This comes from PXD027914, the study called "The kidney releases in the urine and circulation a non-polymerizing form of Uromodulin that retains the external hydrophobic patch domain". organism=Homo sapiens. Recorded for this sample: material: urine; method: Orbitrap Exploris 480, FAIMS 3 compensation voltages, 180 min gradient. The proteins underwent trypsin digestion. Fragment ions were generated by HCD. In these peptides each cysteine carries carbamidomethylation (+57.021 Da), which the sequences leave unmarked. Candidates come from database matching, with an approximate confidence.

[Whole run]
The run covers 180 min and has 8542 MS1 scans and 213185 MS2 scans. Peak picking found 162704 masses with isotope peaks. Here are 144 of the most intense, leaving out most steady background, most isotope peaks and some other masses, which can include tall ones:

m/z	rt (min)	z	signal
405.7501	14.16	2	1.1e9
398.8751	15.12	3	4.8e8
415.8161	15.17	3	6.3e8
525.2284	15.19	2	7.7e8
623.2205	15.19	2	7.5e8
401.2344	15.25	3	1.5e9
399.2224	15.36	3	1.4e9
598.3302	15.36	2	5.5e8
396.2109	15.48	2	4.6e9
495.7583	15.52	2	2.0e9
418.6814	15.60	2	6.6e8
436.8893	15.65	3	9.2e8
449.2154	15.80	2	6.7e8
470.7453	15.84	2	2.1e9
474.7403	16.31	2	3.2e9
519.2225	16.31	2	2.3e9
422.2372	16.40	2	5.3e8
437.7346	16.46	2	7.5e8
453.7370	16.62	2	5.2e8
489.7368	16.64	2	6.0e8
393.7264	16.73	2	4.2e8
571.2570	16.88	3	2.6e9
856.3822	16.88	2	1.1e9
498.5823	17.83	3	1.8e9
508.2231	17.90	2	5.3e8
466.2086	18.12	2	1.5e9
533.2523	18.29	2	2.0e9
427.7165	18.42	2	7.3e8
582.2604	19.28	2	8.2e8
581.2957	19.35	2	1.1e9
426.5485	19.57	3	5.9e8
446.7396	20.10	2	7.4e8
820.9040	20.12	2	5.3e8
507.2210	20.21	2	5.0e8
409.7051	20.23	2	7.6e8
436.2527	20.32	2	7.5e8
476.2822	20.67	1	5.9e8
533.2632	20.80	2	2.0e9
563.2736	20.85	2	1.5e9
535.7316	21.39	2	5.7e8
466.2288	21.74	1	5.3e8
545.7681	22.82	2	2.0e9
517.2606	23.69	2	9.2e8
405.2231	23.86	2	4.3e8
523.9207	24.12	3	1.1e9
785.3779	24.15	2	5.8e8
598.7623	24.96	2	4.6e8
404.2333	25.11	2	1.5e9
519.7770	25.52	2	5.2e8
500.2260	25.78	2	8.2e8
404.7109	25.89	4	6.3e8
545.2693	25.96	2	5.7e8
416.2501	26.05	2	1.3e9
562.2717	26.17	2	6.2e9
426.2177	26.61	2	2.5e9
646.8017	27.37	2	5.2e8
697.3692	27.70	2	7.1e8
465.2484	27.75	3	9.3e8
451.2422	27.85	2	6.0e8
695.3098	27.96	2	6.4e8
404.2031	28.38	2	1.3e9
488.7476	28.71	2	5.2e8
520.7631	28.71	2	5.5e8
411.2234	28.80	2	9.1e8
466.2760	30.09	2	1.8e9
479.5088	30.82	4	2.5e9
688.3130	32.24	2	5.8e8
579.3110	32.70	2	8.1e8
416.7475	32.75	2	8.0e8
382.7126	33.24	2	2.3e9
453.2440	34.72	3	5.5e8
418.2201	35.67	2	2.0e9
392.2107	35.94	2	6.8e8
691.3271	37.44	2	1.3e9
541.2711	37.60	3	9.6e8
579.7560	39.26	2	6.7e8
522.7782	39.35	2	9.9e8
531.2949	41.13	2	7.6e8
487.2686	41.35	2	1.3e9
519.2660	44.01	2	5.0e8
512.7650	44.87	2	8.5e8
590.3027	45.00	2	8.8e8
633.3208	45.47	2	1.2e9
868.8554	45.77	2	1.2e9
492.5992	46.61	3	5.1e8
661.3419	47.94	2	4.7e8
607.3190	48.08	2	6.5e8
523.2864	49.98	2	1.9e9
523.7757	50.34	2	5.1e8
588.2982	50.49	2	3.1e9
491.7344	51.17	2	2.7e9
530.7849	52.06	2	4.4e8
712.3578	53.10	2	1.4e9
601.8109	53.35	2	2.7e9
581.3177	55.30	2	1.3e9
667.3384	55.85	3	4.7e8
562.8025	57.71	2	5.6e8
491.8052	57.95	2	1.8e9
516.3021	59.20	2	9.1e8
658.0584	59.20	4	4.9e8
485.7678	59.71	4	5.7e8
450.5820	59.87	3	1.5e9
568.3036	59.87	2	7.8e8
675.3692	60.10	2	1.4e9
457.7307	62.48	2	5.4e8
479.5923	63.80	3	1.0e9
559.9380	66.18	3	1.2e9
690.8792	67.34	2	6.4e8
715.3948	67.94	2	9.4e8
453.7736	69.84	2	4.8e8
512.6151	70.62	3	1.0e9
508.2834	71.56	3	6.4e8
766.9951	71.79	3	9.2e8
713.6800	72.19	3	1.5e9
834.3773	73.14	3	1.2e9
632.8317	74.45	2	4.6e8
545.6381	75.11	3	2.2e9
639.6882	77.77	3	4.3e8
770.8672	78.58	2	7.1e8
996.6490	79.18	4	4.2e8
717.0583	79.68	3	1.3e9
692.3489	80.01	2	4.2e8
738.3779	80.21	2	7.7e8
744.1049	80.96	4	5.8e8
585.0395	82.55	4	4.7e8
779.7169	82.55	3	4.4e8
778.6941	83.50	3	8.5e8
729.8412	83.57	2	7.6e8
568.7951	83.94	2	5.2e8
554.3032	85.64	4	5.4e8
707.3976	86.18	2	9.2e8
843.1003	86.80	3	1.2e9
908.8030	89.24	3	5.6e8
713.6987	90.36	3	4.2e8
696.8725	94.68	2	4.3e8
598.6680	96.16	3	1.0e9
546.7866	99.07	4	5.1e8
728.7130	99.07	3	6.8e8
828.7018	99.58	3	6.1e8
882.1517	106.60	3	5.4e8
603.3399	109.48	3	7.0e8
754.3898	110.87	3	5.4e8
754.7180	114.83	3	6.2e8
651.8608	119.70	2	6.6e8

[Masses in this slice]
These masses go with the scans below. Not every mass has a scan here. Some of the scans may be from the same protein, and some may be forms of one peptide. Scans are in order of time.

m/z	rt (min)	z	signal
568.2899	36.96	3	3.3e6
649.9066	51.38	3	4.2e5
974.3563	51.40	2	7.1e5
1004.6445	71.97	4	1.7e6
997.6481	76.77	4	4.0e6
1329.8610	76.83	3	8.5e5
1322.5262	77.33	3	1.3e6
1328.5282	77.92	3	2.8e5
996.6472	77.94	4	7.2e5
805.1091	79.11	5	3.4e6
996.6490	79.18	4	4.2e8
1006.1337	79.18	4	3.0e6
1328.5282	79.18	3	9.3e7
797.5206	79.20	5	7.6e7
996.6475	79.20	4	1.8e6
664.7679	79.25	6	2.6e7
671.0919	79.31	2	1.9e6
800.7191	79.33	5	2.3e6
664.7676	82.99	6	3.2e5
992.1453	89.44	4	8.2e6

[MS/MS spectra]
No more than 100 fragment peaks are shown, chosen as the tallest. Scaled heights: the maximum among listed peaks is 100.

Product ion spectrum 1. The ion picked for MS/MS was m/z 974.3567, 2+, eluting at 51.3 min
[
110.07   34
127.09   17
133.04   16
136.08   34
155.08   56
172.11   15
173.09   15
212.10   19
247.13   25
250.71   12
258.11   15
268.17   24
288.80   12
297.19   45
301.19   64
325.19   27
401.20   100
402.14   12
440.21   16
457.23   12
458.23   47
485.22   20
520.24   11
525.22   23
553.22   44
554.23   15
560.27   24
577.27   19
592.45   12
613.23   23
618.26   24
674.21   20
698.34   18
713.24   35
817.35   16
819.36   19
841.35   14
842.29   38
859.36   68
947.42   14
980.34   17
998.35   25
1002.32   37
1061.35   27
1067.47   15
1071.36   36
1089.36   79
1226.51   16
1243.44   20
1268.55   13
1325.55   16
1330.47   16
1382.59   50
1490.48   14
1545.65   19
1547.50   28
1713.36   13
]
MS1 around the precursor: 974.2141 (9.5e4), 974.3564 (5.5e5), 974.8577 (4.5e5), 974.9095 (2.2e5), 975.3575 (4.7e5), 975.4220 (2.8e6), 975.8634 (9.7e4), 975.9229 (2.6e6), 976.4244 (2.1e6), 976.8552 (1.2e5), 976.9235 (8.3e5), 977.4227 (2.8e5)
Rank 1: GDGWHCECSPGSCGPGLD [secure]
Source protein: Uromodulin (UMOD, P07911)
What each peak is: H immonium (110.07); internal PG-CO (127.09); C(cam) immonium (133.04); internal PG (155.08); internal GPG (212.10); y2 (247.13); internal PGL (268.17); internal GPGL (325.19); y4 (401.20); internal CSPG (402.14); y5-H2O (440.21); y5 (458.23); b5 (553.22); y6 (618.26); b6 (713.24); y9-H2O (841.35); b7 (842.29); y9 (859.36); b8 (1002.32); b9-H2O (1071.36); b9 (1089.36); b11 (1243.44); b12 (1330.47); b13 (1490.48); b14 (1547.50)

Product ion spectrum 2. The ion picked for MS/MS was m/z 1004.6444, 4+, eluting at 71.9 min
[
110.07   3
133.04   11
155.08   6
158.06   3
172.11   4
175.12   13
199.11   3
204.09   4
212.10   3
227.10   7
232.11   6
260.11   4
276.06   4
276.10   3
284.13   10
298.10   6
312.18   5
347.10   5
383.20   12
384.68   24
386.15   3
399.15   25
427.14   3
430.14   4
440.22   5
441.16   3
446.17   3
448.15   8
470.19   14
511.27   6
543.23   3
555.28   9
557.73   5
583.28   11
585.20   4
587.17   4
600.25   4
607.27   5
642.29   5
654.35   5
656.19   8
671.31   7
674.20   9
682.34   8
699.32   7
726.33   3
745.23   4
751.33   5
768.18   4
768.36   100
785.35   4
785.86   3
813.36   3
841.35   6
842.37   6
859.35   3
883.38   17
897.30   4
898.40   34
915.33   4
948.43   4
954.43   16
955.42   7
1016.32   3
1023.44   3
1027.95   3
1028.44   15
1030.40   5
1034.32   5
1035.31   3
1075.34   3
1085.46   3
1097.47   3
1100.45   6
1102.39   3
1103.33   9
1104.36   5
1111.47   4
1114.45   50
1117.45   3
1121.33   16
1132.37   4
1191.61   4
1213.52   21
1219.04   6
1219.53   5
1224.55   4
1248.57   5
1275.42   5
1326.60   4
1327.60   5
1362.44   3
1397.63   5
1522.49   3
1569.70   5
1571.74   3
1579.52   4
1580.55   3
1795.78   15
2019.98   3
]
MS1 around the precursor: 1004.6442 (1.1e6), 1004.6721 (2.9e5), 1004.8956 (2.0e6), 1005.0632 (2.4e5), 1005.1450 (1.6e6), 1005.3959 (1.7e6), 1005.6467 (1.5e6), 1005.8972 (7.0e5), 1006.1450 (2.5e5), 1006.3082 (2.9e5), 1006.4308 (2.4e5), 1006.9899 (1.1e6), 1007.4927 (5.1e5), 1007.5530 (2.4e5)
Rank 1: GDGW[+31.9898]HCECSPGSCGPGLDCVPEGDALVCADPCQAHR [probable]
Source protein: Uromodulin (UMOD, P07911)
What each peak is: H immonium (110.07); C(cam) immonium (133.04); internal PG (155.08); y1 (175.12); internal PE-CO (199.11); internal GPG (212.10); internal PE (227.10); internal CV-CO (232.11); internal CV (260.11); internal DC (276.06); internal GW[+31.9898] (276.10); internal PEG (284.13); internal HC (298.10); y2 (312.18); internal CAD (347.10); internal PGLD (383.20); y6^2+ (384.68); internal PCQ (386.15); internal PEGD (399.15); internal HCE (427.14); b4-H2O (430.14); internal GLDC (446.17); b4 (448.15); internal PEGDA (470.19); y4 (511.27); internal PGLDC (543.23); y9^2+ (557.73); b5 (585.20); internal HCEC (587.17); y10^2+ (607.27); internal PGLDCV (642.29); y5 (671.31); y12^2+ (699.32); b6 (745.23); y6-NH3 (751.33); y6 (768.36); y14^2+ (785.35); y15-NH3^2+ (841.35); y7 (883.38); y16^2+ (898.40); y8 (954.43); b8-H2O (1016.32); y18^2+ (1027.95); b8 (1034.32); y19^2+ (1085.46); b9-H2O (1103.33); y9 (1114.45); b9 (1121.33); y10 (1213.52); y22^2+ (1219.04); b11 (1275.42); y11 (1326.60); y11 M+1 (1327.60); b12 (1362.44); y12 (1397.63); b13 (1522.49); y14 (1569.70); b14 (1579.52); y16 (1795.78)

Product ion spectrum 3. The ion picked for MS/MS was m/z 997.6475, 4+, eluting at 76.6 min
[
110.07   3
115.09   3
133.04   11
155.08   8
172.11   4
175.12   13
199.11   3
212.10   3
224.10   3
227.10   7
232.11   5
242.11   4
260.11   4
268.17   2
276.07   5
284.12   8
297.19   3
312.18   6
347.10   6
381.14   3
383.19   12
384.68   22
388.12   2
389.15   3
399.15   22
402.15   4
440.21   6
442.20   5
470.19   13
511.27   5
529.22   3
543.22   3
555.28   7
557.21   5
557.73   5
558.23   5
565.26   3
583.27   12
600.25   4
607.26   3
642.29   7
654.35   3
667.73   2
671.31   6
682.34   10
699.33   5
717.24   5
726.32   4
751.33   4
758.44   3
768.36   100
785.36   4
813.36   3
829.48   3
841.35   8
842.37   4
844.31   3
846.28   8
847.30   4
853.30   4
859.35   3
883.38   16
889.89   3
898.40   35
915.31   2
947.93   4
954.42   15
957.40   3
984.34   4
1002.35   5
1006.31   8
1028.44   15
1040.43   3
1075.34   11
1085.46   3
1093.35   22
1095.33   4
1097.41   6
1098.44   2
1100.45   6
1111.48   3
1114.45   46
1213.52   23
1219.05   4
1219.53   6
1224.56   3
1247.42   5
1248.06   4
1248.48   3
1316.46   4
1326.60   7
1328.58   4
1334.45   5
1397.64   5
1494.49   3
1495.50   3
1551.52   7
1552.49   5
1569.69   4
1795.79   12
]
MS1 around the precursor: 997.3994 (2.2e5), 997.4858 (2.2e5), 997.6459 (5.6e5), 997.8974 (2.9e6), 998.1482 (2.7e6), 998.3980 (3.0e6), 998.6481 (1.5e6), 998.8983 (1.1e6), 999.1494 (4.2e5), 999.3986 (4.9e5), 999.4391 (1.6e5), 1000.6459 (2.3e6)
Against scan 2, the neutral mass is about 27.99 Da lighter. Recurring here: scan 2's y12, y12^2+, y14, y14^2+, y16, y16^2+, y19^2+ and y22^2+. Moved by the same mass: that scan's b5 to 557.21, b6 to 717.24, b9 to 1093.35, b11 to 1247.42, b12 to 1334.45.
Rank 1: GDGW[+3.9949]HCECSPGSCGPGLDCVPEGDALVCADPCQAHR [probable]
Source protein: Uromodulin (UMOD, P07911)
What each peak is: H immonium (110.07); C(cam) immonium (133.04); internal PG (155.08); y1 (175.12); internal PE-CO (199.11); internal GPG (212.10); internal SPG-H2O (224.10); internal PE (227.10); internal CV-CO (232.11); internal SPG (242.11); internal CV (260.11); internal PGL (268.17); internal DC (276.07); internal PEG (284.12); y2 (312.18); internal CAD (347.10); internal PGLD (383.19); y6^2+ (384.68); internal PEGD (399.15); b4-H2O (402.15); y7^2+ (442.20); internal PEGDA (470.19); y4 (511.27); a5 (529.22); internal PGLDC (543.22); b5 (557.21); y9^2+ (557.73); internal PEGDAL (583.27); y10^2+ (607.26); internal PGLDCV (642.29); b12^2+ (667.73); y5 (671.31); y12^2+ (699.33); b6 (717.24); y6-NH3 (751.33); y6 (768.36); y14^2+ (785.36); y15-NH3^2+ (841.35); b7 (846.28); b16^2+ (853.30); y7 (883.38); y16-NH3^2+ (889.89); y16^2+ (898.40); y17^2+ (947.93); y8 (954.42); b8 (1006.31); b9-H2O (1075.34); y19^2+ (1085.46); b9 (1093.35); y9 (1114.45); y10 (1213.52); y22^2+ (1219.05); b11 (1247.42); y11 (1326.60); b12 (1334.45); y12 (1397.64); b13 (1494.49); b13 M+1 (1495.50); b14 (1551.52); y14 (1569.69); y16 (1795.79)

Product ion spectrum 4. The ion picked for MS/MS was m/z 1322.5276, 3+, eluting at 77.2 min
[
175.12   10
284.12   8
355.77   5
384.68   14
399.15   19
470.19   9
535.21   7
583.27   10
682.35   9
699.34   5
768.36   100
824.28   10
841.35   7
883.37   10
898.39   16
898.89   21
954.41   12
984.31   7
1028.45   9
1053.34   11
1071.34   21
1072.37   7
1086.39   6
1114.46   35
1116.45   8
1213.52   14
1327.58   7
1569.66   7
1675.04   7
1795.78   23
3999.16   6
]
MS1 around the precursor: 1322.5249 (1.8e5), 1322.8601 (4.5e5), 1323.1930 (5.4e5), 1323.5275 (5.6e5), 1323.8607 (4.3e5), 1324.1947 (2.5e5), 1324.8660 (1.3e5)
Rank 1: GD[-18.0106]GWHCECSPGSCGPGLDCVPEGDALVCADPCQAHR [outside chance] or GDGWHCE[-18.0106]CSPGSCGPGLDCVPEGDALVCADPCQAHR [outside chance]
The peaks do not settle the modification site.
Source protein: Uromodulin (UMOD, P07911), if the peptide is right
What each peak is (best match): y1 (175.12); internal PEG (284.12); y6^2+ (384.68); internal PEGD (399.15); internal PEGDA (470.19); b5 (535.21); y6 (768.36); b7 (824.28); y15-NH3^2+ (841.35); y7 (883.37); y16^2+ (898.39); y16^2+ M+1 (898.89); y8 (954.41); b8 (984.31); b9-H2O (1053.34); b9 (1071.34); y9 (1114.46); y10 (1213.52); y24^2+ (1327.58); y14 (1569.66); y16 (1795.78)

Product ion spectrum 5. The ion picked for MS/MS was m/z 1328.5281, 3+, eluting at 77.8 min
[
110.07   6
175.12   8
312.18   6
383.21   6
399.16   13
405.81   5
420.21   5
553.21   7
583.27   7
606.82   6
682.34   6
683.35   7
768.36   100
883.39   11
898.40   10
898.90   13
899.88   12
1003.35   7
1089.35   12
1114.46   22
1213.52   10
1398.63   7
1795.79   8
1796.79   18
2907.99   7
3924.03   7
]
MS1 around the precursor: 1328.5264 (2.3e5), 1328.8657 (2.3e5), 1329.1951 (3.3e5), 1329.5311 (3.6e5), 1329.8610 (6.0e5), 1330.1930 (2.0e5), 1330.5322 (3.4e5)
Relative to scan 3, the neutral mass is about 4.00 Da lighter. The peaks in common include that scan's y1, y2, y6, y7, y9, y10, y16 and y16^2+. Shifted by that mass: that scan's b5 to 553.21, b9 to 1089.35.
Rank 1: GDGWHCECSPGSCGPGLDCVPEGDALVCADPCQAHR [probable]
Source protein: Uromodulin (UMOD, P07911)
What each peak is: H immonium (110.07); y1 (175.12); y2 (312.18); b5 (553.21); internal PEGDAL (583.27); y6 (768.36); y7 (883.39); y16^2+ (898.40); y16^2+ M+1 (898.90); b9 (1089.35); y9 (1114.46); y10 (1213.52); y16 (1795.79)

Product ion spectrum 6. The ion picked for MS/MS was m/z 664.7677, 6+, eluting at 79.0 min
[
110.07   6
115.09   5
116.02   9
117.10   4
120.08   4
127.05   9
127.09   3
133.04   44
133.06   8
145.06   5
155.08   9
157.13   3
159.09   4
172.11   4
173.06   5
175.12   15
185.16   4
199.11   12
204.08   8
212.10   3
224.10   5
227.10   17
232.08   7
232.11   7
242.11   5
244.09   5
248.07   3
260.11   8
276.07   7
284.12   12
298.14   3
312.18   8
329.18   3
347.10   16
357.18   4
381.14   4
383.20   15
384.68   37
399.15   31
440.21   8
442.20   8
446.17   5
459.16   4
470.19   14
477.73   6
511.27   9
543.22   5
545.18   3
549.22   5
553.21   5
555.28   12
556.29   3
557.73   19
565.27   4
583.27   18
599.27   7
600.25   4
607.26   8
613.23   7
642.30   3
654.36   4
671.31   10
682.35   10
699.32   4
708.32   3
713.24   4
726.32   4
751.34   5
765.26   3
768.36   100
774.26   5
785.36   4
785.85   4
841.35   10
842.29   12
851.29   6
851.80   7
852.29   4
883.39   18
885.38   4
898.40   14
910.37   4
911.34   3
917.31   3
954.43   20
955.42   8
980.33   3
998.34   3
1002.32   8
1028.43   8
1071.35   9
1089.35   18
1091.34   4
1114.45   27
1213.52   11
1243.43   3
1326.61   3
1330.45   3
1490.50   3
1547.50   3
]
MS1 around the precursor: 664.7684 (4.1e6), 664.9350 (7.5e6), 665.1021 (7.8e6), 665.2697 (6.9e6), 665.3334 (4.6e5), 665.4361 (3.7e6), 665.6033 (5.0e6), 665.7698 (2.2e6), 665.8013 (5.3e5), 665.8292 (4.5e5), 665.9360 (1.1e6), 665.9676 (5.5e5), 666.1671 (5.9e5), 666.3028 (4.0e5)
Same neutral mass as scan 5, at another charge. Shared peaks include that scan's b9, y1, y2, y6, y7, y9, y10 and y16^2+.
Rank 1: GDGWHCECSPGSCGPGLDCVPEGDALVCADPCQAHR [secure]
Source protein: Uromodulin (UMOD, P07911)
What each peak is: H immonium (110.07); internal PG-CO (127.09); C(cam) immonium (133.04); a2 (145.06); internal PG (155.08); W immonium (159.09); b2 (173.06); y1 (175.12); internal PE-CO (199.11); internal CA-CO (204.08); internal GPG (212.10); internal SPG-H2O (224.10); internal PE (227.10); internal CA (232.08); internal CV-CO (232.11); internal SPG (242.11); internal GDA (244.09); internal CS (248.07); internal CV (260.11); internal DC (276.07); internal PEG (284.12); y2 (312.18); internal CAD (347.10); internal GDAL (357.18); y6^2+ (384.68); internal PEGD (399.15); y7^2+ (442.20); internal GLDC (446.17); internal PGSCG (459.16); internal PEGDA (470.19); y4 (511.27); internal PGLDC (543.22); b9^2+ (545.18); y9-NH3^2+ (549.22); b5 (553.21); y9^2+ (557.73); internal PEGDAL (583.27); y16^3+ (599.27); y10^2+ (607.26); internal PGLDCV (642.30); y5 (671.31); y12^2+ (699.32); b6 (713.24); y6-NH3 (751.34); b14-H2O^2+ (765.26); y6 (768.36); b14^2+ (774.26); y14^2+ (785.36); y15-NH3^2+ (841.35); b7 (842.29); b16^2+ (851.29); b16^2+ M+1 (851.80); y7 (883.39); y24^3+ (885.38); y16^2+ (898.40); y8 (954.43); b8 (1002.32); b9-H2O (1071.35); b9 (1089.35); y9 (1114.45); y10 (1213.52); b11 (1243.43); y11 (1326.61); b12 (1330.45); b13 (1490.50); b14 (1547.50)

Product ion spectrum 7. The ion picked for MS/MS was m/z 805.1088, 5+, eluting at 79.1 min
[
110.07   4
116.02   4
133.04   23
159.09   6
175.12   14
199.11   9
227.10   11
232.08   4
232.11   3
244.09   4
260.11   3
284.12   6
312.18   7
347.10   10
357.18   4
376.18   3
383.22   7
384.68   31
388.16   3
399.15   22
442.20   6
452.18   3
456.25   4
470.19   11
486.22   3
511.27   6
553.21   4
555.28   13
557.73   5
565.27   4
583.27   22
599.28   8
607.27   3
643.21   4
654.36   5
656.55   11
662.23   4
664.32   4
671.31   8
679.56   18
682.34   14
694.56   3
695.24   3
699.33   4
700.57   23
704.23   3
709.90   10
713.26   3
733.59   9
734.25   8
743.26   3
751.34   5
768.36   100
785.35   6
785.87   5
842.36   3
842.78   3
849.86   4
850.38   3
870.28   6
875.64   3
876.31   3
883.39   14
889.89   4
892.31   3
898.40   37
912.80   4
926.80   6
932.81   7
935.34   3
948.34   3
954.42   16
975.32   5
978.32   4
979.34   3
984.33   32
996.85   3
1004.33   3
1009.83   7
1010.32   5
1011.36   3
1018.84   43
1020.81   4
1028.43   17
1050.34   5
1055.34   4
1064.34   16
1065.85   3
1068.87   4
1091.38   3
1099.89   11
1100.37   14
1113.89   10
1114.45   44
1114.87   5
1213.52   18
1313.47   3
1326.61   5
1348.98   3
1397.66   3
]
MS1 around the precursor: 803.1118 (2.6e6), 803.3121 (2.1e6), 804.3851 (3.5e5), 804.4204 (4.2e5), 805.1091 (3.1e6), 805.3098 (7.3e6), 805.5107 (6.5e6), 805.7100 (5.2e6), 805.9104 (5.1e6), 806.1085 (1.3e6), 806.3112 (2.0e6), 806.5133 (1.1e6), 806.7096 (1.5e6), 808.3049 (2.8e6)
Relative to scan 6, the neutral mass is about 37.95 Da heavier. The peaks in common include scan 6's y9^2+, y10, y10^2+, y11, y12^2+, y14^2+, y16^2+ and y16^3+. Shifted by that mass, divided by the ion's charge: that scan's b16^2+ to 870.28.
Rank 1: GDGWHCECSPGSCGPGLDCVPEGDALVCADPCQAHR with a calcium ion in place of two protons (+37.947 Da); the site is not settled [probable]
Source protein: Uromodulin (UMOD, P07911)
What each peak is: H immonium (110.07); C(cam) immonium (133.04); W immonium (159.09); y1 (175.12); internal PE-CO (199.11); internal PE (227.10); internal CA (232.08); internal CV-CO (232.11); internal GDA (244.09); internal CV (260.11); internal PEG (284.12); y2 (312.18); internal CAD (347.10); internal GDAL (357.18); y3 (383.22); y6^2+ (384.68); internal PEGD (399.15); y7^2+ (442.20); internal PEGDA (470.19); y4 (511.27); b5 (553.21); y9^2+ (557.73); internal PEGDAL (583.27); y16^3+ (599.28); y10^2+ (607.27); y5 (671.31); b6-H2O (695.24); y12^2+ (699.33); b6 (713.26); y6-NH3 (751.34); y6 (768.36); y14^2+ (785.35); y15^2+ (849.86); b16^2+ (870.28); y7 (883.39); y16-NH3^2+ (889.89); y16^2+ (898.40); b17^2+ (926.80); y8 (954.42); b18-H2O^2+ (975.32); b18^2+ (984.33); b19-H2O^2+ (1055.34); b19^2+ (1064.34); b20^2+ (1113.89); y9 (1114.45); y10 (1213.52); y11 (1326.61); y12 (1397.66)

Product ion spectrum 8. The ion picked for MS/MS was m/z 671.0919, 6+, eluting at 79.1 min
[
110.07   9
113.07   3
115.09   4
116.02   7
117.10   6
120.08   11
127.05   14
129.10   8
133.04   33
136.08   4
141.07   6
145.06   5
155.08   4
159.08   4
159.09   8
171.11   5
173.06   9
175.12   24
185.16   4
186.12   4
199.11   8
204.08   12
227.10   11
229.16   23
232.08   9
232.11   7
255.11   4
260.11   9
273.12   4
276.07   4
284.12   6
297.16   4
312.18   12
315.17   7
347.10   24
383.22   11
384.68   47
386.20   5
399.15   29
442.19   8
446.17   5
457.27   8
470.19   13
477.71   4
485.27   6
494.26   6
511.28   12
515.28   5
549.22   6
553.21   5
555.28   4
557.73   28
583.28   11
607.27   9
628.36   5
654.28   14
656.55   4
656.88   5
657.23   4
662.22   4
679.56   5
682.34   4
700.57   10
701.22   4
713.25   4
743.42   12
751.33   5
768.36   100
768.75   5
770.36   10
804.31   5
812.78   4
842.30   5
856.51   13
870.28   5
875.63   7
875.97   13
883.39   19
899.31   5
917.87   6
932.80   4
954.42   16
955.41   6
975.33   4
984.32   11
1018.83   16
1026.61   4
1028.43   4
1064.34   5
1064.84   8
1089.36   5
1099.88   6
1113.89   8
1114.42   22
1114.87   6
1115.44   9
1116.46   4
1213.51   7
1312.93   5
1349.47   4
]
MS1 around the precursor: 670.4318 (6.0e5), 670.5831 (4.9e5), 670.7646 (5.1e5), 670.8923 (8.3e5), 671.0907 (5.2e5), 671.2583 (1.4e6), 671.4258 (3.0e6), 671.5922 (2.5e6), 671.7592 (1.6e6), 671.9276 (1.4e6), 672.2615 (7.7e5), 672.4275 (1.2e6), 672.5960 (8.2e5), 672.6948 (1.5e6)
Same neutral mass as scan 7, at another charge and at about the same time. A modification may sit on another residue here, which would move the fragments between the two sites. The peaks in common include that scan's y6, y6^2+, y7, y7^2+, y8, y9^2+, y10 and y10^2+.
Rank 1: GDGWHCECSPGSCGPGLDCVPEGDALVCADPCQAHR, carrying a calcium ion in place of two protons (+37.947 Da) at an undetermined site [probable]
Source protein: Uromodulin (UMOD, P07911)
What each peak is: H immonium (110.07); C(cam) immonium (133.04); a2 (145.06); internal PG (155.08); W immonium (159.09); internal GL (171.11); b2 (173.06); y1 (175.12); internal PE-CO (199.11); internal CA-CO (204.08); internal PE (227.10); internal CA (232.08); internal CV-CO (232.11); internal CV (260.11); internal PEG (284.12); y2 (312.18); internal CAD (347.10); y3 (383.22); y6^2+ (384.68); internal PEGD (399.15); y7^2+ (442.19); internal VCAD (446.17); internal PEGDA (470.19); y8^2+ (477.71); y4-NH3 (494.26); y4 (511.28); y9-NH3^2+ (549.22); b5 (553.21); y9^2+ (557.73); internal PEGDAL (583.28); y10^2+ (607.27); y5-NH3 (654.28); b6 (713.25); y6-NH3 (751.33); y6 (768.36); b7 (842.30); y7 (883.39); y8 (954.42); b18-H2O^2+ (975.33); b18^2+ (984.32); b19^2+ (1064.34); b19^2+ M+1 (1064.84); b9 (1089.36); b20^2+ (1113.89); y10 (1213.51); b24^2+ (1312.93)

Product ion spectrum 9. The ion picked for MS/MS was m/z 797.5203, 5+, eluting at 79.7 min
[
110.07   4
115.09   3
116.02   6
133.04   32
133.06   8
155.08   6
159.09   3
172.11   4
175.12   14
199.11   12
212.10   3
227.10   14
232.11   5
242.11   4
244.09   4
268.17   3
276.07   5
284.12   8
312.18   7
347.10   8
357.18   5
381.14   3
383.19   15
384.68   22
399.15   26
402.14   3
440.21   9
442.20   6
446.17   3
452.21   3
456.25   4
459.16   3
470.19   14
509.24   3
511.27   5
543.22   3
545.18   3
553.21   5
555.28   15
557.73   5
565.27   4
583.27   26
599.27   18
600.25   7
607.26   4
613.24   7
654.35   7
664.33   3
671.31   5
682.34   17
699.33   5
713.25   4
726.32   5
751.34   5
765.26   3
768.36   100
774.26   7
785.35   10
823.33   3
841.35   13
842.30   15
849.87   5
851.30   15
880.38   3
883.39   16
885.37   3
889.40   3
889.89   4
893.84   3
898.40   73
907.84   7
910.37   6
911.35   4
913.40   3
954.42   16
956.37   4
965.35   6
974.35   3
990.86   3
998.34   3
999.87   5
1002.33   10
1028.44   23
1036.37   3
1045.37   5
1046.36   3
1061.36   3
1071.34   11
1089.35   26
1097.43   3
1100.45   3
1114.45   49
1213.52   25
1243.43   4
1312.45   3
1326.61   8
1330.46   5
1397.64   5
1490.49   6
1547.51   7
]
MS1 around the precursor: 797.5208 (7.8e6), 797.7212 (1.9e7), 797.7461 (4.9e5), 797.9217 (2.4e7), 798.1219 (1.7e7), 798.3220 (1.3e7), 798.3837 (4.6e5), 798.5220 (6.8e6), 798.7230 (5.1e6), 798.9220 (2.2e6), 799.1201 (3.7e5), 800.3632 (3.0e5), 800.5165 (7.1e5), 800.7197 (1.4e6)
Same neutral mass as scan 6, at another charge. Recurring here: that scan's y10, y10^2+, y11, y12^2+, y14^2+, y16^2+, y16^3+ and y24^3+.
Rank 1: GDGWHCECSPGSCGPGLDCVPEGDALVCADPCQAHR [secure]
Source protein: Uromodulin (UMOD, P07911)
What each peak is: H immonium (110.07); C(cam) immonium (133.04); internal PG (155.08); W immonium (159.09); y1 (175.12); internal PE-CO (199.11); internal GPG (212.10); internal PE (227.10); internal SPG (242.11); internal GDA (244.09); internal PGL (268.17); internal DC (276.07); internal PEG (284.12); y2 (312.18); internal CAD (347.10); internal GDAL (357.18); internal PGLD (383.19); y6^2+ (384.68); internal PEGD (399.15); internal CSPG (402.14); y7^2+ (442.20); internal GLDC (446.17); internal PGSCG (459.16); internal PEGDA (470.19); y4 (511.27); internal PGLDC (543.22); b9^2+ (545.18); b5 (553.21); y9^2+ (557.73); internal PEGDAL (583.27); y16^3+ (599.27); y10^2+ (607.26); y5 (671.31); y12^2+ (699.33); b6 (713.25); b14-H2O^2+ (765.26); y6 (768.36); b14^2+ (774.26); y14^2+ (785.35); y15-NH3^2+ (841.35); b7 (842.30); y15^2+ (849.87); b16^2+ (851.30); y7 (883.39); y24^3+ (885.37); y16-NH3^2+ (889.89); y16^2+ (898.40); b17^2+ (907.84); y8 (954.42); b18^2+ (965.35); b8 (1002.33); b19-H2O^2+ (1036.37); b19^2+ (1045.37); a9 (1061.36); b9-H2O (1071.34); b9 (1089.35); y9-NH3 (1097.43); y9 (1114.45); y10 (1213.52); b11 (1243.43); b12-H2O (1312.45); y11 (1326.61); b12 (1330.46); y12 (1397.64); b13 (1490.49); b14 (1547.51)

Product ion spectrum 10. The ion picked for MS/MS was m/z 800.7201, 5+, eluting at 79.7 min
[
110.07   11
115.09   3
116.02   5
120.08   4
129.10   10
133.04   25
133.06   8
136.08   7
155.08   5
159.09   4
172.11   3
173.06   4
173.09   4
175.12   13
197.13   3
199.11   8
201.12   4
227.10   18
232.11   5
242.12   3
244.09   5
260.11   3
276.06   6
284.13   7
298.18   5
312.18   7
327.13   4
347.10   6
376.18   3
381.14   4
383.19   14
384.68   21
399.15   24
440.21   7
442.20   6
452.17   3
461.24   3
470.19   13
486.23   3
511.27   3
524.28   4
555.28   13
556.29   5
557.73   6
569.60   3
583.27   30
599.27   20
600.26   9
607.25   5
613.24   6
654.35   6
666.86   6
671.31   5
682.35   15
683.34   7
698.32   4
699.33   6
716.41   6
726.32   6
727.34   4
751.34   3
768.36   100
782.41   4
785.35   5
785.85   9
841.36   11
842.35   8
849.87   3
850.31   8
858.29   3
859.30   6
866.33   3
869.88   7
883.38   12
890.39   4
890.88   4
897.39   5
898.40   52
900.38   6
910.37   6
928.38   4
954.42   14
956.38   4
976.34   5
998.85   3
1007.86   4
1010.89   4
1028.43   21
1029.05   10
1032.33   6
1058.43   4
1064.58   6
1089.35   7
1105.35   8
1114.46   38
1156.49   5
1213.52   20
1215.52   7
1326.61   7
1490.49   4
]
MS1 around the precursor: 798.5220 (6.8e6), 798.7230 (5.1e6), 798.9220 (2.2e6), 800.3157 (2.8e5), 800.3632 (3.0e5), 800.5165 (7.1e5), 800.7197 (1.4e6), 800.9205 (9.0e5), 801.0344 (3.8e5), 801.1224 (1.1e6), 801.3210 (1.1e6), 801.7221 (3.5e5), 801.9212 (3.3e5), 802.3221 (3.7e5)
Compared with scan 9, the neutral mass is about 16.00 Da heavier. The peaks in common include scan 9's y10, y10^2+, y11, y12^2+, y14^2+, y15^2+, y16^2+ and y16^3+. Shifted by that mass, divided by the ion's charge: scan 9's b16^2+ to 859.30.
Rank 1: GDGWHCECSPGSCGP[+15.9949]GLDCVPEGDALVCADPCQAHR [uncertain] or GDGWHCECSP[+15.9949]GSCGPGLDCVPEGDALVCADPCQAHR [outside chance] or GDGW[+15.9949]HCECSPGSCGPGLDCVPEGDALVCADPCQAHR [outside chance]
The peaks do not settle the modification site.
Source protein: Uromodulin (UMOD, P07911), if the peptide is right
What each peak is (best match): H immonium (110.07); C(cam) immonium (133.04); internal PG (155.08); W immonium (159.09); b2 (173.06); y1 (175.12); internal VP (197.13); internal PE-CO (199.11); internal PE (227.10); internal CV-CO (232.11); internal SPG (242.12); internal GDA (244.09); internal CV (260.11); internal DC (276.06); internal PEG (284.13); y2 (312.18); internal CAD (347.10); internal VPEG (383.19); y6^2+ (384.68); internal PEGD (399.15); y7^2+ (442.20); internal PEGDA (470.19); y4 (511.27); y9^2+ (557.73); internal PEGDAL (583.27); y16^3+ (599.27); y10^2+ (607.25); y5 (671.31); y12^2+ (699.33); y6-NH3 (751.34); y6 (768.36); y14^2+ (785.35); y14^2+ M+1 (785.85); y15-NH3^2+ (841.36); y15^2+ (849.87); b16^2+ (859.30); y7 (883.38); y16^2+ (898.40); y8 (954.42); b9 (1089.35); y9 (1114.46); y10 (1213.52); y11 (1326.61); b13 (1490.49)

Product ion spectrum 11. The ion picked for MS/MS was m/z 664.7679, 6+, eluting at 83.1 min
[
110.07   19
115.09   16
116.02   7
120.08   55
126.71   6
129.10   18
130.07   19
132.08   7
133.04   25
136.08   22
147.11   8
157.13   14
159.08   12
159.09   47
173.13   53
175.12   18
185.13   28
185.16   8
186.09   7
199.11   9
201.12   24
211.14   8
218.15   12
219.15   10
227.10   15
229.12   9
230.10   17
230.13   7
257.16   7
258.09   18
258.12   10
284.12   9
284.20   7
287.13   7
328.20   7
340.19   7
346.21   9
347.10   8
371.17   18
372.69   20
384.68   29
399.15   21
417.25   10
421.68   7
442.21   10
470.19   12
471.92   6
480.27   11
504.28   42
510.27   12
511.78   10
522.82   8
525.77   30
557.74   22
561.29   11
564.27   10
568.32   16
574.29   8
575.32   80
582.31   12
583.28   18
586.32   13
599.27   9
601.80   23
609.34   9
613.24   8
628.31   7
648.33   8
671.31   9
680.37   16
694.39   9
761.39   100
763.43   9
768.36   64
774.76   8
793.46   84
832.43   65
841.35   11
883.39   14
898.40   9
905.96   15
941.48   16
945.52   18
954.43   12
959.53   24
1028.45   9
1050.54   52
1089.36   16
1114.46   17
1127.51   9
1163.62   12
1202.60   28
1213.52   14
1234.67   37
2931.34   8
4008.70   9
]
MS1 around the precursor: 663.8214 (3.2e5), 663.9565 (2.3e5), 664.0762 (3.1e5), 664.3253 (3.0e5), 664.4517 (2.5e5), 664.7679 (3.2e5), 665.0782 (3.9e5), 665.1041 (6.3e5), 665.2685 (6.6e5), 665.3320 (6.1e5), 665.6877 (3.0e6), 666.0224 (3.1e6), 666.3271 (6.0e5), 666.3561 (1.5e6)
The same precursor as scan 6, but 4 min later. Recurring here: scan 6's y6^2+, y7, y8, y9, y9^2+, y10, y16^2+ and y16^3+.
Rank 1: GDGWHCECSPGSCGPGLDCVPEGDALVCADPCQAHR [probable]
Source protein: Uromodulin (UMOD, P07911)
What each peak is: H immonium (110.07); C(cam) immonium (133.04); W immonium (159.09); y1 (175.12); y6^2+ (384.68); y9^2+ (557.74); y16^3+ (599.27); y5 (671.31); y6 (768.36); y15-NH3^2+ (841.35); y7 (883.39); y16^2+ (898.40); y8 (954.43); b9 (1089.36); y9 (1114.46); y10 (1213.52)
Likely co-fragmented peptide: LAVTTHGLPCLAWASAQAK/3 at m/z 665.69, with y1 (147.11); b2 (185.13); y2 (218.15); b3 (284.20); y3 (346.21); y6 (575.32); b7 (680.37); y7 (761.39); b8 (793.46); y9 (945.52); b11 (1163.62); y11 (1202.60); b12 (1234.67)

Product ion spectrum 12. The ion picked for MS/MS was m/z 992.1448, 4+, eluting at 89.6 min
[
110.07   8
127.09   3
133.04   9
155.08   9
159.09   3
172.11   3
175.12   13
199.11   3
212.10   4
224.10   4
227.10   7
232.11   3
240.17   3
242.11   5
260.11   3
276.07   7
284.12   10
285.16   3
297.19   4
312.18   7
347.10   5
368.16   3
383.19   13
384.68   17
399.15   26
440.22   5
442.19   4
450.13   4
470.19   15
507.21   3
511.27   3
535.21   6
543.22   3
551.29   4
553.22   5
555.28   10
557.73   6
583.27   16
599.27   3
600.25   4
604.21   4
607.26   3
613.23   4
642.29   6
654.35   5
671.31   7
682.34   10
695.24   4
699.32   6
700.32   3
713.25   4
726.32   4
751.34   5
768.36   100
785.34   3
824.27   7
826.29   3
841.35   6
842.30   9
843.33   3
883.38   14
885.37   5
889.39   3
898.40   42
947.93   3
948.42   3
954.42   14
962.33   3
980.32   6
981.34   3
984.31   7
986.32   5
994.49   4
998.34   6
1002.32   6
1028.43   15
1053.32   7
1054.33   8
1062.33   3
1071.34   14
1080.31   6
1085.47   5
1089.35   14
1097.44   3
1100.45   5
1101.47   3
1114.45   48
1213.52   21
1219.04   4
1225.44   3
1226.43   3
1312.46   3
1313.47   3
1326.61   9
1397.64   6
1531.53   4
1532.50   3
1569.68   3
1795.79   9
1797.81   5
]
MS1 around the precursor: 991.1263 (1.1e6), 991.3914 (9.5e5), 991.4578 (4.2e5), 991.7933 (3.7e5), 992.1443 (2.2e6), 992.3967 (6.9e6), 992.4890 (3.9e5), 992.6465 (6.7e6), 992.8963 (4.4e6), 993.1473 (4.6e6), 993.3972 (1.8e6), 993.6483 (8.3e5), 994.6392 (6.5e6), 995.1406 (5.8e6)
Rank 1: no reliable match

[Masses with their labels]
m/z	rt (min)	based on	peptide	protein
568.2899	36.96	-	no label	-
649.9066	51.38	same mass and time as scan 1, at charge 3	GDGWHCECSPGSCGPGLD	UMOD
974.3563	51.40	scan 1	GDGWHCECSPGSCGPGLD	UMOD
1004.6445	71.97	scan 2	GDGW[+31.9898]HCECSPGSCGPGLDCVPEGDALVCADPCQAHR	UMOD
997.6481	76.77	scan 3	GDGW[+3.9949]HCECSPGSCGPGLDCVPEGDALVCADPCQAHR	UMOD
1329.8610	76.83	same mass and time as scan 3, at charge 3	GDGW[+3.9949]HCECSPGSCGPGLDCVPEGDALVCADPCQAHR	UMOD
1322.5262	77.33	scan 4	GD[-18.0106]GWHCECSPGSCGPGLDCVPEGDALVCADPCQAHR (only a guess)	UMOD, if the peptide is right
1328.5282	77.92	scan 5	GDGWHCECSPGSCGPGLDCVPEGDALVCADPCQAHR	UMOD
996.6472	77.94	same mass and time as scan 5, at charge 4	GDGWHCECSPGSCGPGLDCVPEGDALVCADPCQAHR	UMOD
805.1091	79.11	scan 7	GDGWHCECSPGSCGPGLDCVPEGDALVCADPCQAHR with a calcium ion in place of two protons (+37.947 Da) (unlocalised)	UMOD
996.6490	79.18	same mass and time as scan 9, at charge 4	GDGWHCECSPGSCGPGLDCVPEGDALVCADPCQAHR	UMOD
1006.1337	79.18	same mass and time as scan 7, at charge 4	GDGWHCECSPGSCGPGLDCVPEGDALVCADPCQAHR with a calcium ion in place of two protons (+37.947 Da) (unlocalised)	UMOD
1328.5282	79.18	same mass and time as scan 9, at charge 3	GDGWHCECSPGSCGPGLDCVPEGDALVCADPCQAHR	UMOD
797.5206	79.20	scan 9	GDGWHCECSPGSCGPGLDCVPEGDALVCADPCQAHR	UMOD
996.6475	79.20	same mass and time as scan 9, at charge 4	GDGWHCECSPGSCGPGLDCVPEGDALVCADPCQAHR	UMOD
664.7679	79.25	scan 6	GDGWHCECSPGSCGPGLDCVPEGDALVCADPCQAHR	UMOD
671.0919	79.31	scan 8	GDGWHCECSPGSCGPGLDCVPEGDALVCADPCQAHR plus a calcium ion in place of two protons (+37.947 Da), site not determined	UMOD
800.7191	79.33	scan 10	GDGWHCECSPGSCGP[+15.9949]GLDCVPEGDALVCADPCQAHR (uncertain)	UMOD, if the peptide is right
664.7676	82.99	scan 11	GDGWHCECSPGSCGPGLDCVPEGDALVCADPCQAHR	UMOD
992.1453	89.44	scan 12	no label	-

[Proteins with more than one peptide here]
- Scans 1, 2, 3, 5, 6, 7, 8, 9 and 11: 2 peptides of Uromodulin (UMOD, P07911). These scans cover residues 143-178 of its 640 residues. Scans 4 and 10 may belong here too.